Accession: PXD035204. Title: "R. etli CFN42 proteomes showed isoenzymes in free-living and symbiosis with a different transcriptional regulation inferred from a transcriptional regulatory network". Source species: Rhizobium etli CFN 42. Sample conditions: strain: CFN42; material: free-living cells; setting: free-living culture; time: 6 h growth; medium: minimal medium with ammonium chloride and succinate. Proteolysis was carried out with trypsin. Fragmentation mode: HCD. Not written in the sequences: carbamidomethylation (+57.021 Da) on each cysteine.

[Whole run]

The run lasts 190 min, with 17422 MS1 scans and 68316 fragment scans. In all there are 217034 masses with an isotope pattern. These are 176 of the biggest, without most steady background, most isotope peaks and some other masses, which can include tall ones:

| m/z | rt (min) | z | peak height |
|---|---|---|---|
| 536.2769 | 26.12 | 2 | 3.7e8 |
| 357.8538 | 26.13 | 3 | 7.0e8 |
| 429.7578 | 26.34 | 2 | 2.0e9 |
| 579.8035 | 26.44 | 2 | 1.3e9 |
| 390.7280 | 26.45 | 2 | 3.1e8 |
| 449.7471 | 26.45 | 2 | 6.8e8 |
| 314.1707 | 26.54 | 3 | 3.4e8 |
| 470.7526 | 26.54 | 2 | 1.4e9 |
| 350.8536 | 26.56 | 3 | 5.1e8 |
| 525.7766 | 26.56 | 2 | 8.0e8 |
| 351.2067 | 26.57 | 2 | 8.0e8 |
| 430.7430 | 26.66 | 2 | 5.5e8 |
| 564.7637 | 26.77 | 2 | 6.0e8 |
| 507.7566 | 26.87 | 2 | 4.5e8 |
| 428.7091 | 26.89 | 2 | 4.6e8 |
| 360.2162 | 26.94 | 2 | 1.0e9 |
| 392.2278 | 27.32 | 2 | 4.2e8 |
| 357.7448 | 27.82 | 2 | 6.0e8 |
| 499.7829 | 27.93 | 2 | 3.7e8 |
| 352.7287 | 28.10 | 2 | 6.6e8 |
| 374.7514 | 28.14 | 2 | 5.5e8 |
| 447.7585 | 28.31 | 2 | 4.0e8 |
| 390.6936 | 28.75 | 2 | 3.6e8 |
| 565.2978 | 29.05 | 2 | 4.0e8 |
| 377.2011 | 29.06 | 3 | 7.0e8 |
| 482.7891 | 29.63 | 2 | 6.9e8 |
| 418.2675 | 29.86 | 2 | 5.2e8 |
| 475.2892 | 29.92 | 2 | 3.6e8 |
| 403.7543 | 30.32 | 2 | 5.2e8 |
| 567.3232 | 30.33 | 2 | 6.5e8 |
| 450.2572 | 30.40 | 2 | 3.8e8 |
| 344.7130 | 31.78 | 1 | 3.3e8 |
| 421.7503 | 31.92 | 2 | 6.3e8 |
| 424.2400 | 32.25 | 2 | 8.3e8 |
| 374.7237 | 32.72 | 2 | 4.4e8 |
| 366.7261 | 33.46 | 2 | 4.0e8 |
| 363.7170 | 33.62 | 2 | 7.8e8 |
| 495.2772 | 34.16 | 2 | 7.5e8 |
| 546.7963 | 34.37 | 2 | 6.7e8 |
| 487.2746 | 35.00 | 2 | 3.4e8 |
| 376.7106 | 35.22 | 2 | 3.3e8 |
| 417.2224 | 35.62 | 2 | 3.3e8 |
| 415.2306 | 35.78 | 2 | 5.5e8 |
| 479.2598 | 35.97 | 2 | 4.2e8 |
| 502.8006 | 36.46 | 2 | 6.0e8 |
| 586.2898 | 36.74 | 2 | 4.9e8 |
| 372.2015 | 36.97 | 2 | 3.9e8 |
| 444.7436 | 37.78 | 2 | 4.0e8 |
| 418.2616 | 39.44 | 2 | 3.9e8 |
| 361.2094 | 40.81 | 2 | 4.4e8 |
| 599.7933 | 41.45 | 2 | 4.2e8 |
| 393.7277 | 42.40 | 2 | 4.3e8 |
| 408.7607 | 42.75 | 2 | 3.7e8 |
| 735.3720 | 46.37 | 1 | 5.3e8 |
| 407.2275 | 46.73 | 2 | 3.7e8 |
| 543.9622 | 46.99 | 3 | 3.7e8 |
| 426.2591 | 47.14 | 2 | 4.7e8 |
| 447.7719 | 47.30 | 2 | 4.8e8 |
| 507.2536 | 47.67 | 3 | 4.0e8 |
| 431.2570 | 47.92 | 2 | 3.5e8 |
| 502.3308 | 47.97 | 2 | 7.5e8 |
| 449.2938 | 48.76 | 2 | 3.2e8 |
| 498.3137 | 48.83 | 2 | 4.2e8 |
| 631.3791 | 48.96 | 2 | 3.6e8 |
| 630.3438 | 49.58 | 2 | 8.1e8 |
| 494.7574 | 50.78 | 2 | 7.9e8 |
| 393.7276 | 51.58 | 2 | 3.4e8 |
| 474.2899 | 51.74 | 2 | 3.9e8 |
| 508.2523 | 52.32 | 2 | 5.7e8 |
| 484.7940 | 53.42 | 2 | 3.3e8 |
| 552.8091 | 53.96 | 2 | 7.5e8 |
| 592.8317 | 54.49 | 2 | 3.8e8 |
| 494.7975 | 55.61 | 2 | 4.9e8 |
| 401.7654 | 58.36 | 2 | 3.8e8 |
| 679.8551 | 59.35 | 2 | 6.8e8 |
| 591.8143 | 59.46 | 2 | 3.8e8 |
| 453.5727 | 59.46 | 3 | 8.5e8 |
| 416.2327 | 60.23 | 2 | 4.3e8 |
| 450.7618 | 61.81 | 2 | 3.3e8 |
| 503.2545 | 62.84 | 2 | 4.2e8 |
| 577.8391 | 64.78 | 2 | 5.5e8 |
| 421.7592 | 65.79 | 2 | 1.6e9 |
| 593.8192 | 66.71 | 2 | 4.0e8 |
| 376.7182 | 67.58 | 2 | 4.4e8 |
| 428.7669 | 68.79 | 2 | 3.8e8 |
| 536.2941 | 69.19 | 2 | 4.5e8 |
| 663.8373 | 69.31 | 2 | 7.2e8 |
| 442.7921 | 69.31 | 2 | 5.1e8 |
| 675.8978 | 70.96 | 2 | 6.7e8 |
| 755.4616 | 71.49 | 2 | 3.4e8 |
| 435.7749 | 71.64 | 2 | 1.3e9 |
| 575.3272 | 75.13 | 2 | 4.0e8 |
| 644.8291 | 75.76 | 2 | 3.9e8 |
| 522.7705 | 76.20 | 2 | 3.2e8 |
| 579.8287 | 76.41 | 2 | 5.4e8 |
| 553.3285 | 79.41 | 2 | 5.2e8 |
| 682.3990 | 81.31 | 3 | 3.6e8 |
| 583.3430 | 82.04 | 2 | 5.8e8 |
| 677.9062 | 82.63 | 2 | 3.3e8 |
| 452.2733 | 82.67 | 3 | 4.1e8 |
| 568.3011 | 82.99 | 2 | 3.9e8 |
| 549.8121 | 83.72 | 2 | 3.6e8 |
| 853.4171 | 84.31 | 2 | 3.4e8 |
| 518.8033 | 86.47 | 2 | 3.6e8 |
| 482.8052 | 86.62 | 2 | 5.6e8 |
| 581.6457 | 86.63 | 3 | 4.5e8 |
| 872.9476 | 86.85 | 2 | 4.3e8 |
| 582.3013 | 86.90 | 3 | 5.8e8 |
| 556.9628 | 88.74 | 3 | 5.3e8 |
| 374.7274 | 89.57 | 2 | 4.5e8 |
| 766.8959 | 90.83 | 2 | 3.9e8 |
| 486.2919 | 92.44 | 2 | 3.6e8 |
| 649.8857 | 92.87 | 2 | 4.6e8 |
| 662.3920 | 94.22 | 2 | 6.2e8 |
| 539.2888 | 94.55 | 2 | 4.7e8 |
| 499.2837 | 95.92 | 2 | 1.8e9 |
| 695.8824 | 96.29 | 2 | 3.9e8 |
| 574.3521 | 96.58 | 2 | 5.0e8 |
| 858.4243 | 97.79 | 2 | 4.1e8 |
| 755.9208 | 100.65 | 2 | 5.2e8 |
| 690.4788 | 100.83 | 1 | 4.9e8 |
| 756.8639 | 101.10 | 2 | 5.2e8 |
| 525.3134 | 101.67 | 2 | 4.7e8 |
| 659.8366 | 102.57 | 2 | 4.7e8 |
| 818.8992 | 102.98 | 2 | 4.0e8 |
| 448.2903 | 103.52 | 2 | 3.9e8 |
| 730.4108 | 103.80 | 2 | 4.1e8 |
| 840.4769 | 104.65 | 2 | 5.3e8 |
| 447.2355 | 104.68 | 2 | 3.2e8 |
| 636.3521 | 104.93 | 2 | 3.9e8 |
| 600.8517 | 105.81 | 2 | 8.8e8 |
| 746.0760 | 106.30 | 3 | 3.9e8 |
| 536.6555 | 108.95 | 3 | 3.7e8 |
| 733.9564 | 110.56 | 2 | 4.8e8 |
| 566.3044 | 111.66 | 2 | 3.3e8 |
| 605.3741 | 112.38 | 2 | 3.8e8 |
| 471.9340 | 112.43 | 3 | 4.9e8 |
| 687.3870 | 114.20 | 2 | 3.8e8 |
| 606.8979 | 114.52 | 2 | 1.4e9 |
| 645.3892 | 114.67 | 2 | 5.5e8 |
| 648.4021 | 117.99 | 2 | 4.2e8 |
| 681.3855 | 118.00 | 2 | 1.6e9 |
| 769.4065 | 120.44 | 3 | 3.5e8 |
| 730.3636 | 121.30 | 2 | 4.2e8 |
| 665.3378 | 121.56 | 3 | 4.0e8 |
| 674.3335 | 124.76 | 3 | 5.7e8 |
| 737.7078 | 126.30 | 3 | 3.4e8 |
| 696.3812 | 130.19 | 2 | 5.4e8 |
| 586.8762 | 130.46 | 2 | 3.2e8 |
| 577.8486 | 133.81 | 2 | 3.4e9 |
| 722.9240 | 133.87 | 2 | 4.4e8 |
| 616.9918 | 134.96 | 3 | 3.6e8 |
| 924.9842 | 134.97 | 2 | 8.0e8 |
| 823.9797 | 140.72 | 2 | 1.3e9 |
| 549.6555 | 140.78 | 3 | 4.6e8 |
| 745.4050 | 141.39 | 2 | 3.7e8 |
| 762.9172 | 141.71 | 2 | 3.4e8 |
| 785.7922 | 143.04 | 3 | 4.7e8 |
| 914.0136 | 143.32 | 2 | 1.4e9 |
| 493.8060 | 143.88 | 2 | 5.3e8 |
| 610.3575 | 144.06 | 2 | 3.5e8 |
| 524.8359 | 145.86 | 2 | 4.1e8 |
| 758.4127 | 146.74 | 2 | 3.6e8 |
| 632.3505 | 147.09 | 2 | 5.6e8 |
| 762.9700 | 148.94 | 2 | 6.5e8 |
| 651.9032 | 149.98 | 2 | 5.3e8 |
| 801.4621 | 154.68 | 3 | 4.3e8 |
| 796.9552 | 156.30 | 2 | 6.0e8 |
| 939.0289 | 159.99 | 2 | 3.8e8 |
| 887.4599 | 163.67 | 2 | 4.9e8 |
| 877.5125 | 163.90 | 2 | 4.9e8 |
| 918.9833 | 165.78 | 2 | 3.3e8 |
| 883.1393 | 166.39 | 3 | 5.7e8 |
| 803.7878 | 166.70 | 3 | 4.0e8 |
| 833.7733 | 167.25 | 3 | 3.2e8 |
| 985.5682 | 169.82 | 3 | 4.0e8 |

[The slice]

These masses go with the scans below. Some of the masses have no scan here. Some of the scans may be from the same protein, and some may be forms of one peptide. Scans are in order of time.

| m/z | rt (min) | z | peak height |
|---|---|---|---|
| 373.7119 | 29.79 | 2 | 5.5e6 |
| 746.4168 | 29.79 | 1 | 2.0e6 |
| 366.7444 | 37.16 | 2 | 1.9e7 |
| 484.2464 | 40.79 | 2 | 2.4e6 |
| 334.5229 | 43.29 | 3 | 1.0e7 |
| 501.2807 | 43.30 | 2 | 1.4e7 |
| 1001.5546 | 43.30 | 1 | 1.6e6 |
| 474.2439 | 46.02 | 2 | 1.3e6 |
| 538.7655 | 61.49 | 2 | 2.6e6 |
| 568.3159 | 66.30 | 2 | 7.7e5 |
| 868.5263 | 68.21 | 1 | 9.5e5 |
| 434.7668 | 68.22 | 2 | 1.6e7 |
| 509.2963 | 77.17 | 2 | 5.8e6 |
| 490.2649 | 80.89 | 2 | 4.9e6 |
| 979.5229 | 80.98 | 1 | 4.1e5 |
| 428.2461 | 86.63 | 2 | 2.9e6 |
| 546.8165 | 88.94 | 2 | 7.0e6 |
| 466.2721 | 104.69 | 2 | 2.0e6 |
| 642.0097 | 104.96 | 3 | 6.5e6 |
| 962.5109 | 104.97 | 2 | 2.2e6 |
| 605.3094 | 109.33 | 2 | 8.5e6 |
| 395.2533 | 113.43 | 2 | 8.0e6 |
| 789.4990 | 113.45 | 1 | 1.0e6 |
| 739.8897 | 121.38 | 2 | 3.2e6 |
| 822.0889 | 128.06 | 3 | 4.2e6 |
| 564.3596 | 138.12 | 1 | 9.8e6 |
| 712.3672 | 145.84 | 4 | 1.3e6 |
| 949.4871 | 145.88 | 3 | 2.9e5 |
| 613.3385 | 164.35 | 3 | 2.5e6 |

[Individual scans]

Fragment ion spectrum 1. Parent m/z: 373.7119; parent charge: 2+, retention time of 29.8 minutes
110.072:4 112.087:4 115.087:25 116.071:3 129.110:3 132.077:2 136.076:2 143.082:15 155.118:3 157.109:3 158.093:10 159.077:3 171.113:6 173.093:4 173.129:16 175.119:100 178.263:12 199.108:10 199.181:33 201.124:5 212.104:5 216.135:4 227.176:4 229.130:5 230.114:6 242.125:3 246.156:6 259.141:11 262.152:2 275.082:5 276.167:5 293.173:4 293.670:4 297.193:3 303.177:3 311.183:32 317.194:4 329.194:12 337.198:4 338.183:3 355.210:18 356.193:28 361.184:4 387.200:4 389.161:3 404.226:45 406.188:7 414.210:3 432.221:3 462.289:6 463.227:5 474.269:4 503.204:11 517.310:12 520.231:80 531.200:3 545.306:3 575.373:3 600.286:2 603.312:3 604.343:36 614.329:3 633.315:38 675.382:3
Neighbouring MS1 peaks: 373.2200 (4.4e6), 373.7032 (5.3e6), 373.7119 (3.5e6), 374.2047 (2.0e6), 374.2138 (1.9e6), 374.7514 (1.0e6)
Interpreted peaks: 175.119 is y1 +R | 246.156 is y2 +A | 317.194 is y3 +A | 404.226 is y4 +S | 517.310 is y5 +I | 604.343 is y6 +S | 675.382 is y7 +A | 143.082 is b2 +AA | 230.114 is b3 +S | 157.109 is y1-H2O | 158.093 is y1-NH3 | 229.130 is y2-NH3 | 387.200 is y4-NH3 | 293.670 is y6-H2O(2+) | 212.104 is b3-H2O | 115.087 is a2 | 159.077 is int. AS | 173.129 is int. SI-CO | 201.124 is int. SI | 112.087 is R-NH3 immonium
Peptide: AASISAAR [0.99]
Protein: Adenine deaminase 1 (ade1, Q2K5M6)

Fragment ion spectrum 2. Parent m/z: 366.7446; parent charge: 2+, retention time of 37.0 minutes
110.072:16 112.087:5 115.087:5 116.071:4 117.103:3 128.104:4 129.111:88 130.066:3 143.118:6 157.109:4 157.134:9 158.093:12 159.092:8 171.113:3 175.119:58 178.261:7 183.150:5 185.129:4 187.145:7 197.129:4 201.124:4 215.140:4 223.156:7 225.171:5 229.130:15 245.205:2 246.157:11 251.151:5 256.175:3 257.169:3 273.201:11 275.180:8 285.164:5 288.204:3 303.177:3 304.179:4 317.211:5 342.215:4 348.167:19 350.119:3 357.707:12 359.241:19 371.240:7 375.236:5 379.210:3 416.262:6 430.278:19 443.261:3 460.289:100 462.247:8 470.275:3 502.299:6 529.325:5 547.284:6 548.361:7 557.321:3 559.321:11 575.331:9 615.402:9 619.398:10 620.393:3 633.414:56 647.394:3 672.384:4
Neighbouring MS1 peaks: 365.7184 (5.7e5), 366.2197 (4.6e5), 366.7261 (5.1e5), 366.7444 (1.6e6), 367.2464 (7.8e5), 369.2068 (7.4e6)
Interpreted peaks: none made
Peptide: none found

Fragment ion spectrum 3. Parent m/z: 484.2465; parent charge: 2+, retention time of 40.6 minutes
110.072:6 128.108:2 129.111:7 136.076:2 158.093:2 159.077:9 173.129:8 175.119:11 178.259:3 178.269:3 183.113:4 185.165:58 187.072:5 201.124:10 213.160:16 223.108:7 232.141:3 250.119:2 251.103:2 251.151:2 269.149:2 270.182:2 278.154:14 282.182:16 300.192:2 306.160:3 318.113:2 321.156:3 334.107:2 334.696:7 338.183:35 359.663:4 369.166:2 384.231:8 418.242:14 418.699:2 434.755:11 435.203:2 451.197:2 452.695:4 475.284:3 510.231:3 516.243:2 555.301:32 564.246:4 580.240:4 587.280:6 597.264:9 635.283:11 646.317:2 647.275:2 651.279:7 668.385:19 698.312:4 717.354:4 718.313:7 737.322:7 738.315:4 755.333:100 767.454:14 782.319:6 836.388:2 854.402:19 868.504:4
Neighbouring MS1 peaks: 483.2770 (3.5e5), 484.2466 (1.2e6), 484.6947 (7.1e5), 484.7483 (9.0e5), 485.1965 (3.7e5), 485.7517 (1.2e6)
Interpreted peaks: 175.119 is y1 +R | 338.183 is y2 +Y | 510.231 is y4 +GD | 597.264 is y5 +S | 698.312 is y6 +T | 755.333 is y7 +G | 854.402 is y8 +V | 213.160 is b2 +IV | 270.182 is b3 +G | 158.093 is y1-NH3 | 321.156 is y2-NH3 | 435.203 is y3-H2O | 580.240 is y5-NH3 | 737.322 is y7-H2O | 369.166 is y7-H2O(2+) | 836.388 is y8-H2O | 418.699 is y8-H2O(2+) | 185.165 is a2 | 159.077 is int. GT | 136.076 is Y immonium
Peptide: IVGTSGDYR [0.99]
Protein: Adenine deaminase 1 (ade1, Q2K5M6)
Another precursor seems to contribute: DAM(ox)AEEMR, charge 2, m/z 484.70; its peaks: 187.072 is b2 | 306.160 is y2 | 334.107 is b3 | 564.246 is y4 | 635.283 is y5 | 782.319 is y6

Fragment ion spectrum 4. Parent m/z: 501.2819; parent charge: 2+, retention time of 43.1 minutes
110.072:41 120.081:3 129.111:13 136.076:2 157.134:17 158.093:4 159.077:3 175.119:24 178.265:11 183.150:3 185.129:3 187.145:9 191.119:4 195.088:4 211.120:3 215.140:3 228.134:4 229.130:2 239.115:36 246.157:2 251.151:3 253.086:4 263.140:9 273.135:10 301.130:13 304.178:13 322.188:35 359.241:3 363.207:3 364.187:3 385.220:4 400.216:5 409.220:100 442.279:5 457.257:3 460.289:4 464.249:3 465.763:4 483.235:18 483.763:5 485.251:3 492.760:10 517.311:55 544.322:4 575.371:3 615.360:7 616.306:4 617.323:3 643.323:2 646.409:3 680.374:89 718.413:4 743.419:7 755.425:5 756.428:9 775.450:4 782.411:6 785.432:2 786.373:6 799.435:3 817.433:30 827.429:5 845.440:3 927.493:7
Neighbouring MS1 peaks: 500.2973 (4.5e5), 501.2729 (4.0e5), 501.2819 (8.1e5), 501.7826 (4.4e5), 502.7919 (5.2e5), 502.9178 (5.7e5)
Interpreted peaks: 175.119 is y1 +R | 246.157 is y2 +A | 359.241 is y3 +I | 460.289 is y4 +T | 517.311 is y5 +G | 680.374 is y6 +Y | 817.433 is y7 +H | 409.220 is y7(2+) | 465.763 is y8(2+) +I | 185.129 is b2 +AI | 322.188 is b3 +H | 485.251 is b4 +Y | 643.323 is b6 +GT | 158.093 is y1-NH3 | 229.130 is y2-NH3 | 442.279 is y4-H2O | 400.216 is y7-H2O(2+) | 304.178 is b3-H2O | 157.134 is a2 | 457.257 is a4 | 159.077 is int. GT | 187.145 is int. TI-CO | 215.140 is int. TI | 251.151 is int. IH | 273.135 is int. HY-CO | 301.130 is int. HY | 110.072 is H immonium | 136.076 is Y immonium
Peptide: AIHYGTIAR [0.99]
Protein: Octaprenyl diphosphate synthase (ispB, Q2KBV0)
Another precursor seems to contribute: RLDELAER, charge 2, m/z 501.27; its peaks: 385.220 is b3 | 617.323 is y5 | 827.429 is b7 | 845.440 is y7

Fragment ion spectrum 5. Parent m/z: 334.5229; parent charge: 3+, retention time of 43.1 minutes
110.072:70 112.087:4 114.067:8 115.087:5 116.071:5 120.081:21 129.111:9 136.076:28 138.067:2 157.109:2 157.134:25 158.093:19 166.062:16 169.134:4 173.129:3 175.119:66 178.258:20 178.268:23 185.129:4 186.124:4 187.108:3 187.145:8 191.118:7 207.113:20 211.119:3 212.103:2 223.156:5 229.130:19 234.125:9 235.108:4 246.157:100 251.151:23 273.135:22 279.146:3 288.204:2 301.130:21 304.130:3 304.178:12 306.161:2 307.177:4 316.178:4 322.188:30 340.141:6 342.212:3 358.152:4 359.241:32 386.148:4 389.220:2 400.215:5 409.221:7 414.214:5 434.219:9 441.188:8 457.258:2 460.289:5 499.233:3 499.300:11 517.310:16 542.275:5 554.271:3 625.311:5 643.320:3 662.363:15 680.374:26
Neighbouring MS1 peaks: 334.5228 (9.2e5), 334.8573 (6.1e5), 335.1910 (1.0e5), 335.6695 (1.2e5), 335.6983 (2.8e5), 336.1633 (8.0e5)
The same neutral mass as scan 4, at another charge and at about the same time. Shared peaks include scan 4's b6, y1, y2, y3, y4, y5, y6 and y7(2+).
Interpreted peaks: 175.119 is y1 +R | 246.157 is y2 +A | 359.241 is y3 +I | 460.289 is y4 +T | 517.310 is y5 +G | 680.374 is y6 +Y | 409.221 is y7(2+) +H | 185.129 is b2 +AI | 322.188 is b3 +H | 542.275 is b5 +YG | 643.320 is b6 +T | 157.109 is y1-H2O | 158.093 is y1-NH3 | 229.130 is y2-NH3 | 342.212 is y3-NH3 | 499.300 is y5-H2O | 662.363 is y6-H2O | 400.215 is y7-H2O(2+) | 304.178 is b3-H2O | 234.125 is b4-H2O(2+) | 625.311 is b6-H2O | 157.134 is a2 | 223.156 is int. IH-CO | 251.151 is int. IH | 273.135 is int. HY-CO | 301.130 is int. HY | 358.152 is int. HYG | 414.214 is int. IHY | 110.072 is H immonium | 112.087 is R-NH3 immonium | 136.076 is Y immonium
Peptide: AIHYGTIAR [0.99]
Protein: Octaprenyl diphosphate synthase (ispB, Q2KBV0)

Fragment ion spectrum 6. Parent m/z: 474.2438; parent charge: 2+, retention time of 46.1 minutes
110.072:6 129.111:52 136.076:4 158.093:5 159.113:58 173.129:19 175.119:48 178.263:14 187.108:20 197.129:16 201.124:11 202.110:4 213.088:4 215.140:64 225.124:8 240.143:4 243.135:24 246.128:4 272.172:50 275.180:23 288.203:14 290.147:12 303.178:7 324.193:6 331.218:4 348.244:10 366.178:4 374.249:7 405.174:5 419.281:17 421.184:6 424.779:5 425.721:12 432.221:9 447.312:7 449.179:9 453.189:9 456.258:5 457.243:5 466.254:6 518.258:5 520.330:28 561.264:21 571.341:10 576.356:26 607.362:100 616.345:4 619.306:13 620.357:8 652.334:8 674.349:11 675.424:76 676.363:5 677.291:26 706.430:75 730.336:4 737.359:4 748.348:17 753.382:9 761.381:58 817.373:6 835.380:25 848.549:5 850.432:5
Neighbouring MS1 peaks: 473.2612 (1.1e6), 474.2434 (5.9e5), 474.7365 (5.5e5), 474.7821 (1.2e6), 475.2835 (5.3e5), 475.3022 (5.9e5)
Interpreted peaks: 175.119 is y1 +R | 303.178 is y3 +AG | 432.221 is y4 +E | 561.264 is y5 +E | 674.349 is y6 +L | 761.381 is y7 +S | 187.108 is b2 +SV | 158.093 is y1-NH3 | 159.113 is a2
Peptide: SVSLEEAGR [0.99]
Protein: Hypothetical conserved membrane protein (RHE_CH04106, Q2K2T7)
Another precursor seems to contribute: LSETLDDR, charge 2, m/z 474.74; its peaks: 201.124 is b2 | 290.147 is y2 | 405.174 is y3 | 518.258 is y4 | 619.306 is y5 | 748.348 is y6 | 835.380 is y7

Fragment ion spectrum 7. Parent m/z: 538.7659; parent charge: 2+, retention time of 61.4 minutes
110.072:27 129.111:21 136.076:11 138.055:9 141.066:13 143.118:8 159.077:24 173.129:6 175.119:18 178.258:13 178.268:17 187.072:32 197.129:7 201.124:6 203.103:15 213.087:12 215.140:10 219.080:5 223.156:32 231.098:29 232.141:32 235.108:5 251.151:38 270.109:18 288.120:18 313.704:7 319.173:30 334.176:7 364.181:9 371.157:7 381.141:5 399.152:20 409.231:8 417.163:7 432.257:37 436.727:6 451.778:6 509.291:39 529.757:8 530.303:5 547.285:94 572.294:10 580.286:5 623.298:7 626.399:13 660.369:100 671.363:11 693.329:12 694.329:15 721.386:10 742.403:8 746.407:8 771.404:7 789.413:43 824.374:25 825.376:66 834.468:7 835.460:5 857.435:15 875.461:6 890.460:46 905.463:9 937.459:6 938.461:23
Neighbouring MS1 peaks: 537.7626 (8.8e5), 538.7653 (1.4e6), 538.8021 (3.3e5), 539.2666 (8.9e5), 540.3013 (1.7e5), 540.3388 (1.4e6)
Interpreted peaks: 175.119 is y1 +R | 232.141 is y2 +G | 319.173 is y3 +S | 432.257 is y4 +I | 547.285 is y5 +D | 660.369 is y6 +I | 789.413 is y7 +E | 890.460 is y8 +T | 187.072 is b2 +GE | 288.120 is b3 +T | 417.163 is b4 +E | 771.404 is y7-H2O | 436.727 is y8-H2O(2+) | 270.109 is b3-H2O | 399.152 is b4-H2O | 159.077 is a2 | 529.757 is precursor-H2O(2+) | 173.129 is int. IS-CO | 201.124 is int. IS | 203.103 is int. ET-CO | 213.087 is int. ET-H2O | 231.098 is int. ET
Peptide: GETEIDISGR [0.99]
Protein: Adenine deaminase 1 (ade1, Q2K5M6)
Another precursor seems to contribute: GIYAVYPHR, charge 2, m/z 538.29; its peaks: 334.176 is b3 | 409.231 is y3 | 572.294 is y4 | 671.363 is y5 | 742.403 is y6 | 905.463 is y7

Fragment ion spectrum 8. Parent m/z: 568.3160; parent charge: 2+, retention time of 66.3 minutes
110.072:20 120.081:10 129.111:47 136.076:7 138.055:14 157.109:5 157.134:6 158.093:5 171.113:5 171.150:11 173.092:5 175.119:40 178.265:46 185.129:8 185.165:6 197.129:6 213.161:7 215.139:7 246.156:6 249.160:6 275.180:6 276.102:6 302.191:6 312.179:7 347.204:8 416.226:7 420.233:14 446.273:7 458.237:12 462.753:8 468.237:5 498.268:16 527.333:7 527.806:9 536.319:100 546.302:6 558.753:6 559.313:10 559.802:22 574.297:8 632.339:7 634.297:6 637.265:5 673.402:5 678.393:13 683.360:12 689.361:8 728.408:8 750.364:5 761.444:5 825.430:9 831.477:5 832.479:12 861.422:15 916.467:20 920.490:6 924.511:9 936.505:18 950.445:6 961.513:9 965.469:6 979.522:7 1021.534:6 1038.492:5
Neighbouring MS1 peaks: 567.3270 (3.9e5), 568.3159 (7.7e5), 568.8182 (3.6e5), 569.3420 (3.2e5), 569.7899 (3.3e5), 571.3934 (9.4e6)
Interpreted peaks: 175.119 is y1 +R | 347.204 is y3 +AT | 678.393 is y6 +ALF | 979.522 is y9 +VSD | 458.237 is b4 | 961.513 is b9 | 157.109 is y1-H2O | 158.093 is y1-NH3 | 559.313 is precursor-H2O(2+) | 559.802 is precursor-NH3(2+) | 120.081 is F immonium
Peptide: RVSDALFATR [0.90]
Protein: Adenine deaminase 1 (ade1, Q2K5M6)

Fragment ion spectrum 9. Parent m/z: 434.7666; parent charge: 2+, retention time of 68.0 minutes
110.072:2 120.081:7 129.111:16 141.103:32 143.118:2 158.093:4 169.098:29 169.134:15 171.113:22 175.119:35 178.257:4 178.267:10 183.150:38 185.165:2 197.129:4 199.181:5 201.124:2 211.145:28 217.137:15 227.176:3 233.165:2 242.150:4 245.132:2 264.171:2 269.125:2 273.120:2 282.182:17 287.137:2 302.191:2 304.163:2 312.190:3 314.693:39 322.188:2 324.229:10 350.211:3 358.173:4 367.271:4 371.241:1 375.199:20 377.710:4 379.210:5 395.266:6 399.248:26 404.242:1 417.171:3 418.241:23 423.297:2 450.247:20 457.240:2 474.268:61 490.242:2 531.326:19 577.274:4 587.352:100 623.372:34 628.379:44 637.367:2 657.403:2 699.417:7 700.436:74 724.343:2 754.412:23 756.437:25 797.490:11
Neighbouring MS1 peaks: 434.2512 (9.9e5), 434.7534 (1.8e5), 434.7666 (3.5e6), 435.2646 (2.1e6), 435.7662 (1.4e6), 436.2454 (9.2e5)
Interpreted peaks: 175.119 is y1 +R | 304.163 is y2 +E | 375.199 is y3 +A | 474.268 is y4 +V | 587.352 is y5 +L | 700.436 is y6 +L | 797.490 is y7 +P | 399.248 is y7(2+) | 169.098 is b2 +AP | 282.182 is b3 +L | 395.266 is b4 +L | 158.093 is y1-NH3 | 287.137 is y2-NH3 | 358.173 is y3-NH3 | 457.240 is y4-NH3 | 264.171 is b3-H2O | 141.103 is a2 | 367.271 is a4 | 143.118 is int. VA-CO | 171.113 is int. VA | 183.150 is int. PL-CO | 199.181 is int. LL-CO | 211.145 is int. PL | 227.176 is int. LL | 324.229 is int. PLL | 423.297 is int. PLLV
Peptide: APLLVAER [0.99]
Protein: Glycosyltransferase protein (pssS, Q2K5A9)

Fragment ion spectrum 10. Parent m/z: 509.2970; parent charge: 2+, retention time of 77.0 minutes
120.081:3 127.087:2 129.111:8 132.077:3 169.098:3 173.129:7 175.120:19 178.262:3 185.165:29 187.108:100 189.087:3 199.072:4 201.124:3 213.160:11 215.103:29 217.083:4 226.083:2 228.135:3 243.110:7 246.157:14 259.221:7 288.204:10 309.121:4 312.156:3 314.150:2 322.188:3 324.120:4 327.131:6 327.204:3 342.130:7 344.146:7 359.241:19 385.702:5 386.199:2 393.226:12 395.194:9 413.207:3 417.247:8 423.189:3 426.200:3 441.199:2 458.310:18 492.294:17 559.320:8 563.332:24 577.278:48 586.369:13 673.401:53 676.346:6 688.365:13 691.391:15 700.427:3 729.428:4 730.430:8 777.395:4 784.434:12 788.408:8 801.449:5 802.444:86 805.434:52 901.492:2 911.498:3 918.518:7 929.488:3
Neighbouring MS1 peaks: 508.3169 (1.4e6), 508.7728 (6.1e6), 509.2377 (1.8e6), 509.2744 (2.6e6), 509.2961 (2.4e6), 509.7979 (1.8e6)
Interpreted peaks: 175.120 is y1 +R | 322.188 is y2 +F | 393.226 is y3 +A | 492.294 is y4 +V | 563.332 is y5 +A | 691.391 is y6 +Q | 805.434 is y7 +N | 918.518 is y8 +L | 213.160 is b2 +VL | 327.204 is b3 +N | 788.408 is y7-NH3 | 901.492 is y8-NH3 | 185.165 is a2 | 120.081 is F immonium
Peptide: VLNQAVAFR [0.99]
Protein: Glycosyltransferase protein (pssS, Q2K5A9)

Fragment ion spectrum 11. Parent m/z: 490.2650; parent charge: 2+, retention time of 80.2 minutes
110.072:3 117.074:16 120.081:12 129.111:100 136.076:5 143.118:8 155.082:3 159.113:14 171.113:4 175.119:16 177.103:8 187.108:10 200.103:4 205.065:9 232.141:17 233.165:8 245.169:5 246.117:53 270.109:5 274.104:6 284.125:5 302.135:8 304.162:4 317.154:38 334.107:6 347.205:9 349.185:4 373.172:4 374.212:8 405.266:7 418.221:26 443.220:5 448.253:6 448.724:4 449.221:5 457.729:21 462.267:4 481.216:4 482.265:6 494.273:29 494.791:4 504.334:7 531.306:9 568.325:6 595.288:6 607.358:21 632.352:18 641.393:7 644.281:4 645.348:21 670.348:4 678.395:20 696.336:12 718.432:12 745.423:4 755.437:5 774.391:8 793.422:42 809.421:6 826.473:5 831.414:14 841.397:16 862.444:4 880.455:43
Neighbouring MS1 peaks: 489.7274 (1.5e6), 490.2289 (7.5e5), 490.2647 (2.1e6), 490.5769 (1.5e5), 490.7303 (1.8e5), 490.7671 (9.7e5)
Against scan 8, the neutral mass is about 156.10 Da lighter. The peaks in common include scan 8's y1, y3 and y6. Shifted by that mass: scan 8's b4 to 302.135 (b3 here).
Interpreted peaks: 175.119 is y1 +R | 347.205 is y3 +AT | 494.273 is y4 +F | 607.358 is y5 +L | 678.395 is y6 +A | 793.422 is y7 +D | 880.455 is y8 +S | 187.108 is b2 +VS | 302.135 is b3 +D | 373.172 is b4 +A | 862.444 is y8-H2O | 284.125 is b3-H2O | 159.113 is a2 | 274.104 is int. SDA | 120.081 is F immonium
Peptide: VSDALFATR [0.99]
Protein: Adenine deaminase 1 (ade1, Q2K5M6)

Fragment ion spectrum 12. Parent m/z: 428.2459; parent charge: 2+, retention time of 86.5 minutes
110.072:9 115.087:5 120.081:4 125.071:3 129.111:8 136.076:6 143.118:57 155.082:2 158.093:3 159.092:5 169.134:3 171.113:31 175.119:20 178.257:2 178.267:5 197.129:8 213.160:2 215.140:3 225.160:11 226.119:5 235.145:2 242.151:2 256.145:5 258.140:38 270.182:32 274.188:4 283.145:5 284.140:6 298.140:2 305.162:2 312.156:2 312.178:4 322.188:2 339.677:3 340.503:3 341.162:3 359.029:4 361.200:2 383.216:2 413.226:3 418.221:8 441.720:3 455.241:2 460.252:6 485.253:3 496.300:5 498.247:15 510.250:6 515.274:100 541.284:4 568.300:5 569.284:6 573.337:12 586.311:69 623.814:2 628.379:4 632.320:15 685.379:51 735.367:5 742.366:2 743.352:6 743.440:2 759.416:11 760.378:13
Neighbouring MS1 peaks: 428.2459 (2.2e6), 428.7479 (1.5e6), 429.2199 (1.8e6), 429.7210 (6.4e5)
Interpreted peaks: 175.119 is y1 +R | 361.200 is y2 +W | 418.221 is y3 +G | 515.274 is y4 +P | 258.140 is y4(2+) | 586.311 is y5 +A | 685.379 is y6 +V | 171.113 is b2 +GL | 270.182 is b3 +V | 158.093 is y1-NH3 | 498.247 is y4-NH3 | 569.284 is y5-NH3 | 143.118 is a2 | 155.082 is int. PG | 213.160 is int. LV | 226.119 is int. APG | 341.162 is int. PGW | 159.092 is W immonium
Peptide: GLVAPGWR [0.99]
Protein: Adenine deaminase 1 (ade1, Q2K5M6)

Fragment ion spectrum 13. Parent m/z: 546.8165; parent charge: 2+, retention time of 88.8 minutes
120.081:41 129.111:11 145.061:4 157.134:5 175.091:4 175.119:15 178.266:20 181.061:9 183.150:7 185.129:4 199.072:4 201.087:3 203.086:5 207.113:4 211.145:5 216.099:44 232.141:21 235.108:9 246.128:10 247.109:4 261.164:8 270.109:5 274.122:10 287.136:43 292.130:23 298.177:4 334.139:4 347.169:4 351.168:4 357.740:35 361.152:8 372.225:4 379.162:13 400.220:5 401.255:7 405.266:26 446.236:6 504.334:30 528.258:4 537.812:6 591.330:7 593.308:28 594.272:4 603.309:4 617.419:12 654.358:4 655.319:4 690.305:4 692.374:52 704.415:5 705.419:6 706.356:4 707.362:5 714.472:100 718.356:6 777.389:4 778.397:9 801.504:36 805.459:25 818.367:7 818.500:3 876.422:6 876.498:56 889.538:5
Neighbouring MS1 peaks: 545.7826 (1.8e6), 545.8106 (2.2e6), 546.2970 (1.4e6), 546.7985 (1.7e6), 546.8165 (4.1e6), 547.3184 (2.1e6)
Interpreted peaks: none made
Peptide: none found

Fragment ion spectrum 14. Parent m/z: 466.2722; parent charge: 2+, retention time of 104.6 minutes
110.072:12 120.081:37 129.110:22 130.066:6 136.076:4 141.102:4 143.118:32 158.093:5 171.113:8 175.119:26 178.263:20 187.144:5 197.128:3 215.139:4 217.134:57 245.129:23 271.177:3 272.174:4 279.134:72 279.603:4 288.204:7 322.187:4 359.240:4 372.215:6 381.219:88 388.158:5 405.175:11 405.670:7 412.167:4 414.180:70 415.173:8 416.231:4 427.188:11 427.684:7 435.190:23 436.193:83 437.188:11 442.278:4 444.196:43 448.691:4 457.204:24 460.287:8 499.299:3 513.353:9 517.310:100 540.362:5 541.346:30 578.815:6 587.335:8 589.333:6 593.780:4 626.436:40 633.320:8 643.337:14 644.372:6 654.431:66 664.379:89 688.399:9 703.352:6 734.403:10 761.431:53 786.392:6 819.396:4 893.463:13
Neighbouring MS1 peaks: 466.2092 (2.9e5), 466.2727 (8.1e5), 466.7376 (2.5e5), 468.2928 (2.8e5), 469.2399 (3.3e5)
Interpreted peaks: 175.119 is y1 +R | 288.204 is y2 +I | 359.240 is y3 +A | 460.287 is y4 +T | 517.310 is y5 +G | 664.379 is y6 +F | 761.431 is y7 +P | 381.219 is y7(2+) | 171.113 is b2 +GL | 158.093 is y1-NH3 | 271.177 is y2-NH3 | 442.278 is y4-H2O | 499.299 is y5-H2O | 372.215 is y7-H2O(2+) | 143.118 is a2 | 120.081 is F immonium
Peptide: GLPFGTAIR [0.99]
Protein: Hypothetical conserved membrane protein (RHE_CH04106, Q2K2T7)

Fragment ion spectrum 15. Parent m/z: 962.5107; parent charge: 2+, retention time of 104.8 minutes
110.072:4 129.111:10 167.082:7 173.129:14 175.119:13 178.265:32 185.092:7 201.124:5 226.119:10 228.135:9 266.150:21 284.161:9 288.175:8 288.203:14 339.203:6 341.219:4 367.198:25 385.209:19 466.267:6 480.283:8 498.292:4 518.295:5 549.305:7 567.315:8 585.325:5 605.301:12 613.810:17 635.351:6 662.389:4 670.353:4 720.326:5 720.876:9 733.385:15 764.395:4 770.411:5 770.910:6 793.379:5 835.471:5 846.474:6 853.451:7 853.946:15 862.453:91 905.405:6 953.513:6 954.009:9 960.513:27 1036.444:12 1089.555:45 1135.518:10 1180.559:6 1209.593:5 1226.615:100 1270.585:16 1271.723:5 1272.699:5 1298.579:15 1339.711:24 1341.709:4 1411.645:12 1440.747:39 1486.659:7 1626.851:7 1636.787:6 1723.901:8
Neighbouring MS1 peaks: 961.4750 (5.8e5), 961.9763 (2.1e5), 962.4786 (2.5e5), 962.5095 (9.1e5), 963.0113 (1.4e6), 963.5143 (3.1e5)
Interpreted peaks: 175.119 is y1 +R | 288.203 is y2 +I | 518.295 is y4 +TE | 733.385 is y6 +SQ | 846.474 is y7 +L | 960.513 is y8 +N | 1089.555 is y9 +E | 1226.615 is y10 +H | 613.810 is y10(2+) | 670.353 is y11(2+) +I | 1440.747 is y12 +T | 720.876 is y12(2+) | 770.411 is y13(2+) +V | 1626.851 is y14 +S | 1723.901 is y15 +P | 862.453 is y15(2+) | 201.124 is b2 +SL | 385.209 is b4 +PS | 585.325 is b6 +VT | 835.471 is b8 +IH | 1209.593 is y10-NH3 | 605.301 is y10-NH3(2+) | 853.451 is y15-H2O(2+) | 853.946 is y15-NH3(2+) | 367.198 is b4-H2O | 466.267 is b5-H2O | 567.315 is b6-H2O | 173.129 is a2 | 953.513 is precursor-H2O(2+) | 167.082 is int. PS-H2O | 185.092 is int. PS | 228.135 is int. NL | 266.150 is int. PSV-H2O | 284.161 is int. PSV | 498.292 is int. PSVTI | 635.351 is int. PSVTIH | 110.072 is H immonium | 770.910 is y13(2+) iso1 | 954.009 is precursor-H2O(2+) iso1
Peptide: SLPSVTIHENLSQTEIR [0.99]
Protein: Glycosyltransferase protein (pssS, Q2K5A9)

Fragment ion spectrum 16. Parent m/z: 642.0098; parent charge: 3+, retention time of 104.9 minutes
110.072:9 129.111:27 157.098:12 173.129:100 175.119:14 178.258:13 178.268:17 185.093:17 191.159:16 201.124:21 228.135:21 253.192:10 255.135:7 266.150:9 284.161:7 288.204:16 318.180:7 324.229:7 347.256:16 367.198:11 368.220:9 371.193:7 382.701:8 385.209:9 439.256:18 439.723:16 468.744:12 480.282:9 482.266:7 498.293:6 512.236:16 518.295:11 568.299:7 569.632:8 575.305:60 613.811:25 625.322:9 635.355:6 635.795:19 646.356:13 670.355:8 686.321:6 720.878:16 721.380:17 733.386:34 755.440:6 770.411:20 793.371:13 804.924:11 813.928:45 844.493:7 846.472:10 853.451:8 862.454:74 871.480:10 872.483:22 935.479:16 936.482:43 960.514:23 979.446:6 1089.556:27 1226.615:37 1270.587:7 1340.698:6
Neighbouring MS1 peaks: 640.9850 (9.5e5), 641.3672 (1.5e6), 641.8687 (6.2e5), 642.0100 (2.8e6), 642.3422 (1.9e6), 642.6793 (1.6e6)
Same neutral mass as scan 15, in a different charge state and at about the same time. The peaks in common include scan 15's y8, y9, y10, y10(2+), y11(2+), y12(2+), y13(2+) and y15(2+).
Interpreted peaks: 175.119 is y1 +R | 288.204 is y2 +I | 518.295 is y4 +TE | 646.356 is y5 +Q | 733.386 is y6 +S | 367.198 is y6(2+) | 846.472 is y7 +L | 960.514 is y8 +N | 1089.556 is y9 +E | 1226.615 is y10 +H | 613.811 is y10(2+) | 670.355 is y11(2+) +I | 720.878 is y12(2+) +T | 770.411 is y13(2+) +V | 813.928 is y14(2+) +S | 862.454 is y15(2+) +P | 575.305 is y15(3+) | 201.124 is b2 +SL | 385.209 is b4 +PS | 804.924 is y14-H2O(2+) | 853.451 is y15-H2O(2+) | 173.129 is a2 | 157.098 is int. PS-CO | 185.093 is int. PS | 228.135 is int. NL | 266.150 is int. PSV-H2O | 284.161 is int. PSV | 498.293 is int. PSVTI | 635.355 is int. PSVTIH | 110.072 is H immonium | 721.380 is y12(2+) iso1
Peptide: SLPSVTIHENLSQTEIR [0.99]
Protein: Glycosyltransferase protein (pssS, Q2K5A9)

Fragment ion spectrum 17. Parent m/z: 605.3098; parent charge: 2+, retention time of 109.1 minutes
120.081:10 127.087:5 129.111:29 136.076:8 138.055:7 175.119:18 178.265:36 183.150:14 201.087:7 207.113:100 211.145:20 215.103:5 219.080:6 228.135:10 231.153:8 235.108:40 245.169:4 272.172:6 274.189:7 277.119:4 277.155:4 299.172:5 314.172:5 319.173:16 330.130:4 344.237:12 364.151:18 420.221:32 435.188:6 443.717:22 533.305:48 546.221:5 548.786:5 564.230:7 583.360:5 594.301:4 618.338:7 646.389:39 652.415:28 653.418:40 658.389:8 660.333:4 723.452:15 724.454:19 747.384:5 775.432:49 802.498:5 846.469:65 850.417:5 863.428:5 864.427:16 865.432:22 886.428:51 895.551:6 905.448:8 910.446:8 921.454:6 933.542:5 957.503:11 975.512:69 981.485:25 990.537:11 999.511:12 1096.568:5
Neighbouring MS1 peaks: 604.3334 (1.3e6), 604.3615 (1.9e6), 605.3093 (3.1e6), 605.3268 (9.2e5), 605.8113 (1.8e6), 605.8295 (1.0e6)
Interpreted peaks: 175.119 is y1 +R | 319.173 is y3 +GS | 420.221 is y4 +T | 533.305 is y5 +L | 646.389 is y6 +I | 775.432 is y7 +E | 846.469 is y8 +A | 975.512 is y9 +E | 235.108 is b2 +SF | 364.151 is b3 +E | 435.188 is b4 +A | 564.230 is b5 +E | 957.503 is y9-H2O | 546.221 is b5-H2O | 207.113 is a2 | 201.087 is int. EA | 277.119 is int. FE | 314.172 is int. AEI | 330.130 is int. EAE | 120.081 is F immonium
Peptide: SFEAEILTGSR [0.99]
Protein: Glycosyltransferase protein (pssS, Q2K5A9)

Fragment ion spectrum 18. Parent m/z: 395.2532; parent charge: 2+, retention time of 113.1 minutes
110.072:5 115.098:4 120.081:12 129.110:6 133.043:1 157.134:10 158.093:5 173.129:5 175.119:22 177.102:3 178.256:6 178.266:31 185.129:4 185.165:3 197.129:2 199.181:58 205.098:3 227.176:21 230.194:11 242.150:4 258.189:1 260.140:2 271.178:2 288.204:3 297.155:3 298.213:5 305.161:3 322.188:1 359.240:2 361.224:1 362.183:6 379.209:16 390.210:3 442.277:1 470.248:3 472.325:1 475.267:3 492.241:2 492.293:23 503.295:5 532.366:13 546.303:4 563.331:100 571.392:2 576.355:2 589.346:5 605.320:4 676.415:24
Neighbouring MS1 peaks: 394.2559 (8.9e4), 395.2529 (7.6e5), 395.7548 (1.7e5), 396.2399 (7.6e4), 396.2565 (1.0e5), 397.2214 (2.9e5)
Interpreted peaks: 175.119 is y1 +R | 322.188 is y2 +F | 379.209 is y3 +G | 492.293 is y4 +L | 563.331 is y5 +A | 676.415 is y6 +L | 227.176 is b2 +LL | 298.213 is b3 +A | 158.093 is y1-NH3 | 305.161 is y2-NH3 | 362.183 is y3-NH3 | 475.267 is y4-NH3 | 546.303 is y5-NH3 | 199.181 is a2 | 157.134 is int. LA-CO | 177.102 is int. GF-CO | 185.129 is int. LA | 205.098 is int. GF | 242.150 is int. ALG | 120.081 is F immonium
Peptide: LLALGFR [0.95] or LIALGFR [0.05]
The I/L forms fit the peaks equally well.
Protein: Glycosyltransferase protein (pssS, Q2K5A9)

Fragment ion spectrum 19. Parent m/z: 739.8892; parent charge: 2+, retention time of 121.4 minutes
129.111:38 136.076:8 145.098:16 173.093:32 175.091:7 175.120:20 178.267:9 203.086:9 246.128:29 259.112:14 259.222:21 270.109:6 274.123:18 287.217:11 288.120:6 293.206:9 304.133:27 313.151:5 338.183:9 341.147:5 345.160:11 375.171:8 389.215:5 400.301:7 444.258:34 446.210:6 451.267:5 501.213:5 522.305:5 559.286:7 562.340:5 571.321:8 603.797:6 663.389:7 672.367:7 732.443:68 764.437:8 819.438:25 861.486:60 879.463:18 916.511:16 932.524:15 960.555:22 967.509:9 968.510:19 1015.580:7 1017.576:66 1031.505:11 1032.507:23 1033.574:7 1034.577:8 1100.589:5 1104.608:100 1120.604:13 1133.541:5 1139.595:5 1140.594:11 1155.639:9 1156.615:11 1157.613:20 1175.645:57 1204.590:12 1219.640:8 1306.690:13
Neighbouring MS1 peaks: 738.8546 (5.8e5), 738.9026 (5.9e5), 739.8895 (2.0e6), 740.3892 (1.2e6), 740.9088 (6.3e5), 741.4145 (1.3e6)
Interpreted peaks: 175.120 is y1 +R | 338.183 is y2 +Y | 451.267 is y3 +I | 522.305 is y4 +A | 732.443 is y6 +PL | 861.486 is y7 +E | 960.555 is y8 +V | 1017.576 is y9 +G | 1104.608 is y10 +S | 1175.645 is y11 +A | 1306.690 is y12 +M | 173.093 is b2 +TA | 304.133 is b3 +M | 375.171 is b4 +A | 501.213 is b6-H2O | 145.098 is a2 | 175.091 is int. AM-CO | 203.086 is int. AM | 274.123 is int. AMA | 136.076 is Y immonium
Peptide: TAMASGVEPLAIYR [0.99]
Protein: Adenine deaminase 1 (ade1, Q2K5M6)

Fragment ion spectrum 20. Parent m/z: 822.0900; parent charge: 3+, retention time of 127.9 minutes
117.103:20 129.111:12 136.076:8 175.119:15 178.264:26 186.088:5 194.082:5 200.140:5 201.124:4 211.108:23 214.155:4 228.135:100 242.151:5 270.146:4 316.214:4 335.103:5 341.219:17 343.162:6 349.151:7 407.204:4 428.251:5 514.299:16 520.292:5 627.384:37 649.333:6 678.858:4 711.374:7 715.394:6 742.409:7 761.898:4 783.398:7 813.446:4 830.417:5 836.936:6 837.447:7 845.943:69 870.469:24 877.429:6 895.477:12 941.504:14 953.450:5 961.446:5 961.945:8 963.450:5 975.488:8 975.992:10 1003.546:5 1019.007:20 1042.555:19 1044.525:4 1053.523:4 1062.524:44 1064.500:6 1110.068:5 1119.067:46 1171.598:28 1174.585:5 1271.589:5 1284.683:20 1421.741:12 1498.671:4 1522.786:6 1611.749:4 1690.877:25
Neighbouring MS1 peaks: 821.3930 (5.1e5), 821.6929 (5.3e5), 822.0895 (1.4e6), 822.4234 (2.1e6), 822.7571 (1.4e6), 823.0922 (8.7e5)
Interpreted peaks: 175.119 is y1 +R | 514.299 is y4 +PIE | 627.384 is y5 +L | 742.409 is y6 +D | 813.446 is y7 +A | 870.469 is y8 +G | 941.504 is y9 +A | 1042.555 is y10 +T | 1171.598 is y11 +E | 1284.683 is y12 +L | 1421.741 is y13 +H | 711.374 is y13(2+) | 1522.786 is y14 +T | 761.898 is y14(2+) | 1690.877 is y16 +PA | 845.943 is y16(2+) | 895.477 is y17(2+) +V | 975.488 is y18(2+) +C | 1019.007 is y19(2+) +S | 1062.524 is y20(2+) +S | 1119.067 is y21(2+) +L | 228.135 is b2 +VQ | 341.219 is b3 +L | 428.251 is b4 +S | 975.992 is b19(2+) | 836.936 is y16-H2O(2+) | 1053.523 is y20-H2O(2+) | 1110.068 is y21-H2O(2+) | 1174.585 is y22-NH3(2+) | 211.108 is b2-NH3 | 200.140 is a2 | 201.124 is int. LS | 214.155 is int. QL-CO | 242.151 is int. QL | 270.146 is int. PAT | 335.103 is int. SSC | 407.204 is int. PATH | 520.292 is int. PATHL | 649.333 is int. PATHLE
Peptide: VQLSSCVPATHLETAGADLPIER [0.99]
Protein: Adenine deaminase 1 (ade1, Q2K5M6)

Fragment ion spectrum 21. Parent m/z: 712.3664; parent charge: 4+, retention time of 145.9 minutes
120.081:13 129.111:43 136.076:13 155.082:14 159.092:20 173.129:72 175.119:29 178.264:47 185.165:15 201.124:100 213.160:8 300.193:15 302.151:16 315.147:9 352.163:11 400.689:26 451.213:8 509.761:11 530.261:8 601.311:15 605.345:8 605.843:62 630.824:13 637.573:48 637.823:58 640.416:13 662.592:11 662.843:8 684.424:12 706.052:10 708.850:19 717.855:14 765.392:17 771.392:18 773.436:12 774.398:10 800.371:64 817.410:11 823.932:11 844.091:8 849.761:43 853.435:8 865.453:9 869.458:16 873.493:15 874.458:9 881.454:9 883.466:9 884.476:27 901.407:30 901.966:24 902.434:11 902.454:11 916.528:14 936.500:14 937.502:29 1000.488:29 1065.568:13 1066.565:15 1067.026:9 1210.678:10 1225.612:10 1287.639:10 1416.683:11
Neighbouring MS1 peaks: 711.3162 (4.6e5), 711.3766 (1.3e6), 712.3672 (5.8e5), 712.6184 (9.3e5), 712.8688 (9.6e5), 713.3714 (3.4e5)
Interpreted peaks: 175.119 is y1 +R | 352.163 is y5(2+) | 800.371 is y6 +P | 400.689 is y6(2+) | 451.213 is y7(2+) +T | 1000.488 is y8 +V | 1287.639 is y11 +SSL | 1416.683 is y12 +E | 708.850 is y12(2+) | 765.392 is y13(2+) +I | 1067.026 is y18(2+) | 1225.612 is y21(2+) +GFI | 817.410 is y21(3+) | 849.761 is y22(3+) +P | 637.573 is y22(4+) | 201.124 is b2 +TV | 300.193 is b3 +V | 823.932 is b15(2+) | 881.454 is y15-H2O(2+) | 173.129 is a2 | 155.082 is int. PG | 185.165 is int. LV-CO | 213.160 is int. LV | 302.151 is int. PGF | 530.261 is int. PGFID | 120.081 is F immonium | 637.823 is y22(4+) iso1
Peptide: TVVPGFIDTHLHIESSLVTPHEFDR [0.99]
Protein: Adenine deaminase 1 (ade1, Q2K5M6)

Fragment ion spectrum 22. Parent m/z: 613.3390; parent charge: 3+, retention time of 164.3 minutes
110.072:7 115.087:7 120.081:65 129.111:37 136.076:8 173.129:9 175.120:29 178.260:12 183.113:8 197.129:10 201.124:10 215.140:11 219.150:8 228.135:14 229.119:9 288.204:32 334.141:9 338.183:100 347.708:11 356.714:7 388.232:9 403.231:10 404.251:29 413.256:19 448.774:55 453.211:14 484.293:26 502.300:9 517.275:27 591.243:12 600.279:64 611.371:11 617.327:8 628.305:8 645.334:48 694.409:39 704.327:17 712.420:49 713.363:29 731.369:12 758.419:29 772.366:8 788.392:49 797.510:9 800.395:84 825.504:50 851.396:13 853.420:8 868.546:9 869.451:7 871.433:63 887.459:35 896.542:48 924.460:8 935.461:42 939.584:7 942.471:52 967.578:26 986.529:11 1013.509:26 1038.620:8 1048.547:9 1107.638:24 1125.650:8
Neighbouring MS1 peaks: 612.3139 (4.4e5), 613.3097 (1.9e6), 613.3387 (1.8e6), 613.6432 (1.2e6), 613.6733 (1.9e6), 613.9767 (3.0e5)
Interpreted peaks: 175.120 is y1 +R | 338.183 is y2 +Y | 453.211 is y3 +D | 600.279 is y4 +F | 713.363 is y5 +L | 800.395 is y6 +S | 871.433 is y7 +A | 942.471 is y8 +A | 1013.509 is y9 +A | 611.371 is b5 | 712.420 is b6 +T | 356.714 is b6(2+) | 825.504 is b7 +L | 413.256 is b7(2+) | 896.542 is b8 +A | 448.774 is b8(2+) | 967.578 is b9 +A | 484.293 is b9(2+) | 1038.620 is b10 +A | 1125.650 is b11 +S | 853.420 is y7-H2O | 924.460 is y8-H2O | 694.409 is b6-H2O | 347.708 is b6-H2O(2+) | 404.251 is b7-H2O(2+) | 1107.638 is b11-H2O | 797.510 is a7 | 868.546 is a8 | 939.584 is a9 | 173.129 is int. SL-CO | 183.113 is int. SL-H2O | 197.129 is int. LT-H2O | 201.124 is int. SL | 215.140 is int. LT | 120.081 is F immonium | 136.076 is Y immonium
Peptide: LRPMLTLAAASLFDYR [0.99]
Protein: Octaprenyl diphosphate synthase (ispB, Q2KBV0)
Another precursor seems to contribute: GAVFADAGTLFGNDVDLR, charge 3, m/z 613.31; its peaks: 228.135 is b3 | 288.204 is y2 | 403.231 is y3 | 502.300 is y4 | 617.327 is y5 | 731.369 is y6 | 788.392 is y7 | 935.461 is y8 | 1048.547 is y9

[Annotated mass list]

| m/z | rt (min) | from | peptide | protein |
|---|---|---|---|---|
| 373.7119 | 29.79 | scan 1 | AASISAAR | ade1 |
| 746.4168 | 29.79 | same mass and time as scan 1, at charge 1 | AASISAAR | ade1 |
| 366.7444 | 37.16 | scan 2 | unknown | - |
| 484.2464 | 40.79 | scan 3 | IVGTSGDYR | ade1 |
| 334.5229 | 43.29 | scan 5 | AIHYGTIAR | ispB |
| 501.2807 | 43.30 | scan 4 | AIHYGTIAR | ispB |
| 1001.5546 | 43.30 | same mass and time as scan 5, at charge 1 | AIHYGTIAR | ispB |
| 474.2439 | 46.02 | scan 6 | SVSLEEAGR | Hypothetical conserved membrane protein (Q2K2T7) |
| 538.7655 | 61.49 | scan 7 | GETEIDISGR | ade1 |
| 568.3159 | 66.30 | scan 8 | RVSDALFATR | ade1 |
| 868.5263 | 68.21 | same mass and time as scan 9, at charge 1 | APLLVAER | pssS |
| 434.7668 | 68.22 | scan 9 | APLLVAER | pssS |
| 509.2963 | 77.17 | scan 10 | VLNQAVAFR | pssS |
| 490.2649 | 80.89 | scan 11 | VSDALFATR | ade1 |
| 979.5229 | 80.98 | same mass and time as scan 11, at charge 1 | VSDALFATR | ade1 |
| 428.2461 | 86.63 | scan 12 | GLVAPGWR | ade1 |
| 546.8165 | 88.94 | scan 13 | unknown | - |
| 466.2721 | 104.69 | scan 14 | GLPFGTAIR | Hypothetical conserved membrane protein (Q2K2T7) |
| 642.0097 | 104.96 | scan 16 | SLPSVTIHENLSQTEIR | pssS |
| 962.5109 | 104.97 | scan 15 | SLPSVTIHENLSQTEIR | pssS |
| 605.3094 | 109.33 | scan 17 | SFEAEILTGSR | pssS |
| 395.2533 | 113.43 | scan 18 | LLALGFR | pssS |
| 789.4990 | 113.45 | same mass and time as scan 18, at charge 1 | LLALGFR | pssS |
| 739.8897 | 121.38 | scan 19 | TAMASGVEPLAIYR | ade1 |
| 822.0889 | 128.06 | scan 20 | VQLSSCVPATHLETAGADLPIER | ade1 |
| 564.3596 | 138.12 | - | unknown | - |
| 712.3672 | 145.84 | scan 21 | TVVPGFIDTHLHIESSLVTPHEFDR | ade1 |
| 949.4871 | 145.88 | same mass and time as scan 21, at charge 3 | TVVPGFIDTHLHIESSLVTPHEFDR | ade1 |
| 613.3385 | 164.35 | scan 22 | LRPMLTLAAASLFDYR | ispB |

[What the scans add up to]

- Scans 1, 3, 7, 8, 11, 12, 19, 20 and 21: 9 peptides of Adenine deaminase 1 (ade1, Q2K5M6). These scans cover residues 47-90, 132-154, 287-308, 316-323 and 346-355 of its 565 residues.
- Scans 4, 5 and 22: 2 peptides of Octaprenyl diphosphate synthase (ispB, Q2KBV0). These scans cover residues 69-84 and 311-319 of its 346 residues.
- Scans 6 and 14: 2 peptides of Hypothetical conserved membrane protein (RHE_CH04106, Q2K2T7). These scans cover residues 231-239 and 396-404 of its 462 residues.
- Scans 9, 10, 15, 16, 17 and 18: 5 peptides of Glycosyltransferase protein (pssS, Q2K5A9). These scans cover residues 19-38, 161-167, 245-261 and 349-356 of its 383 residues.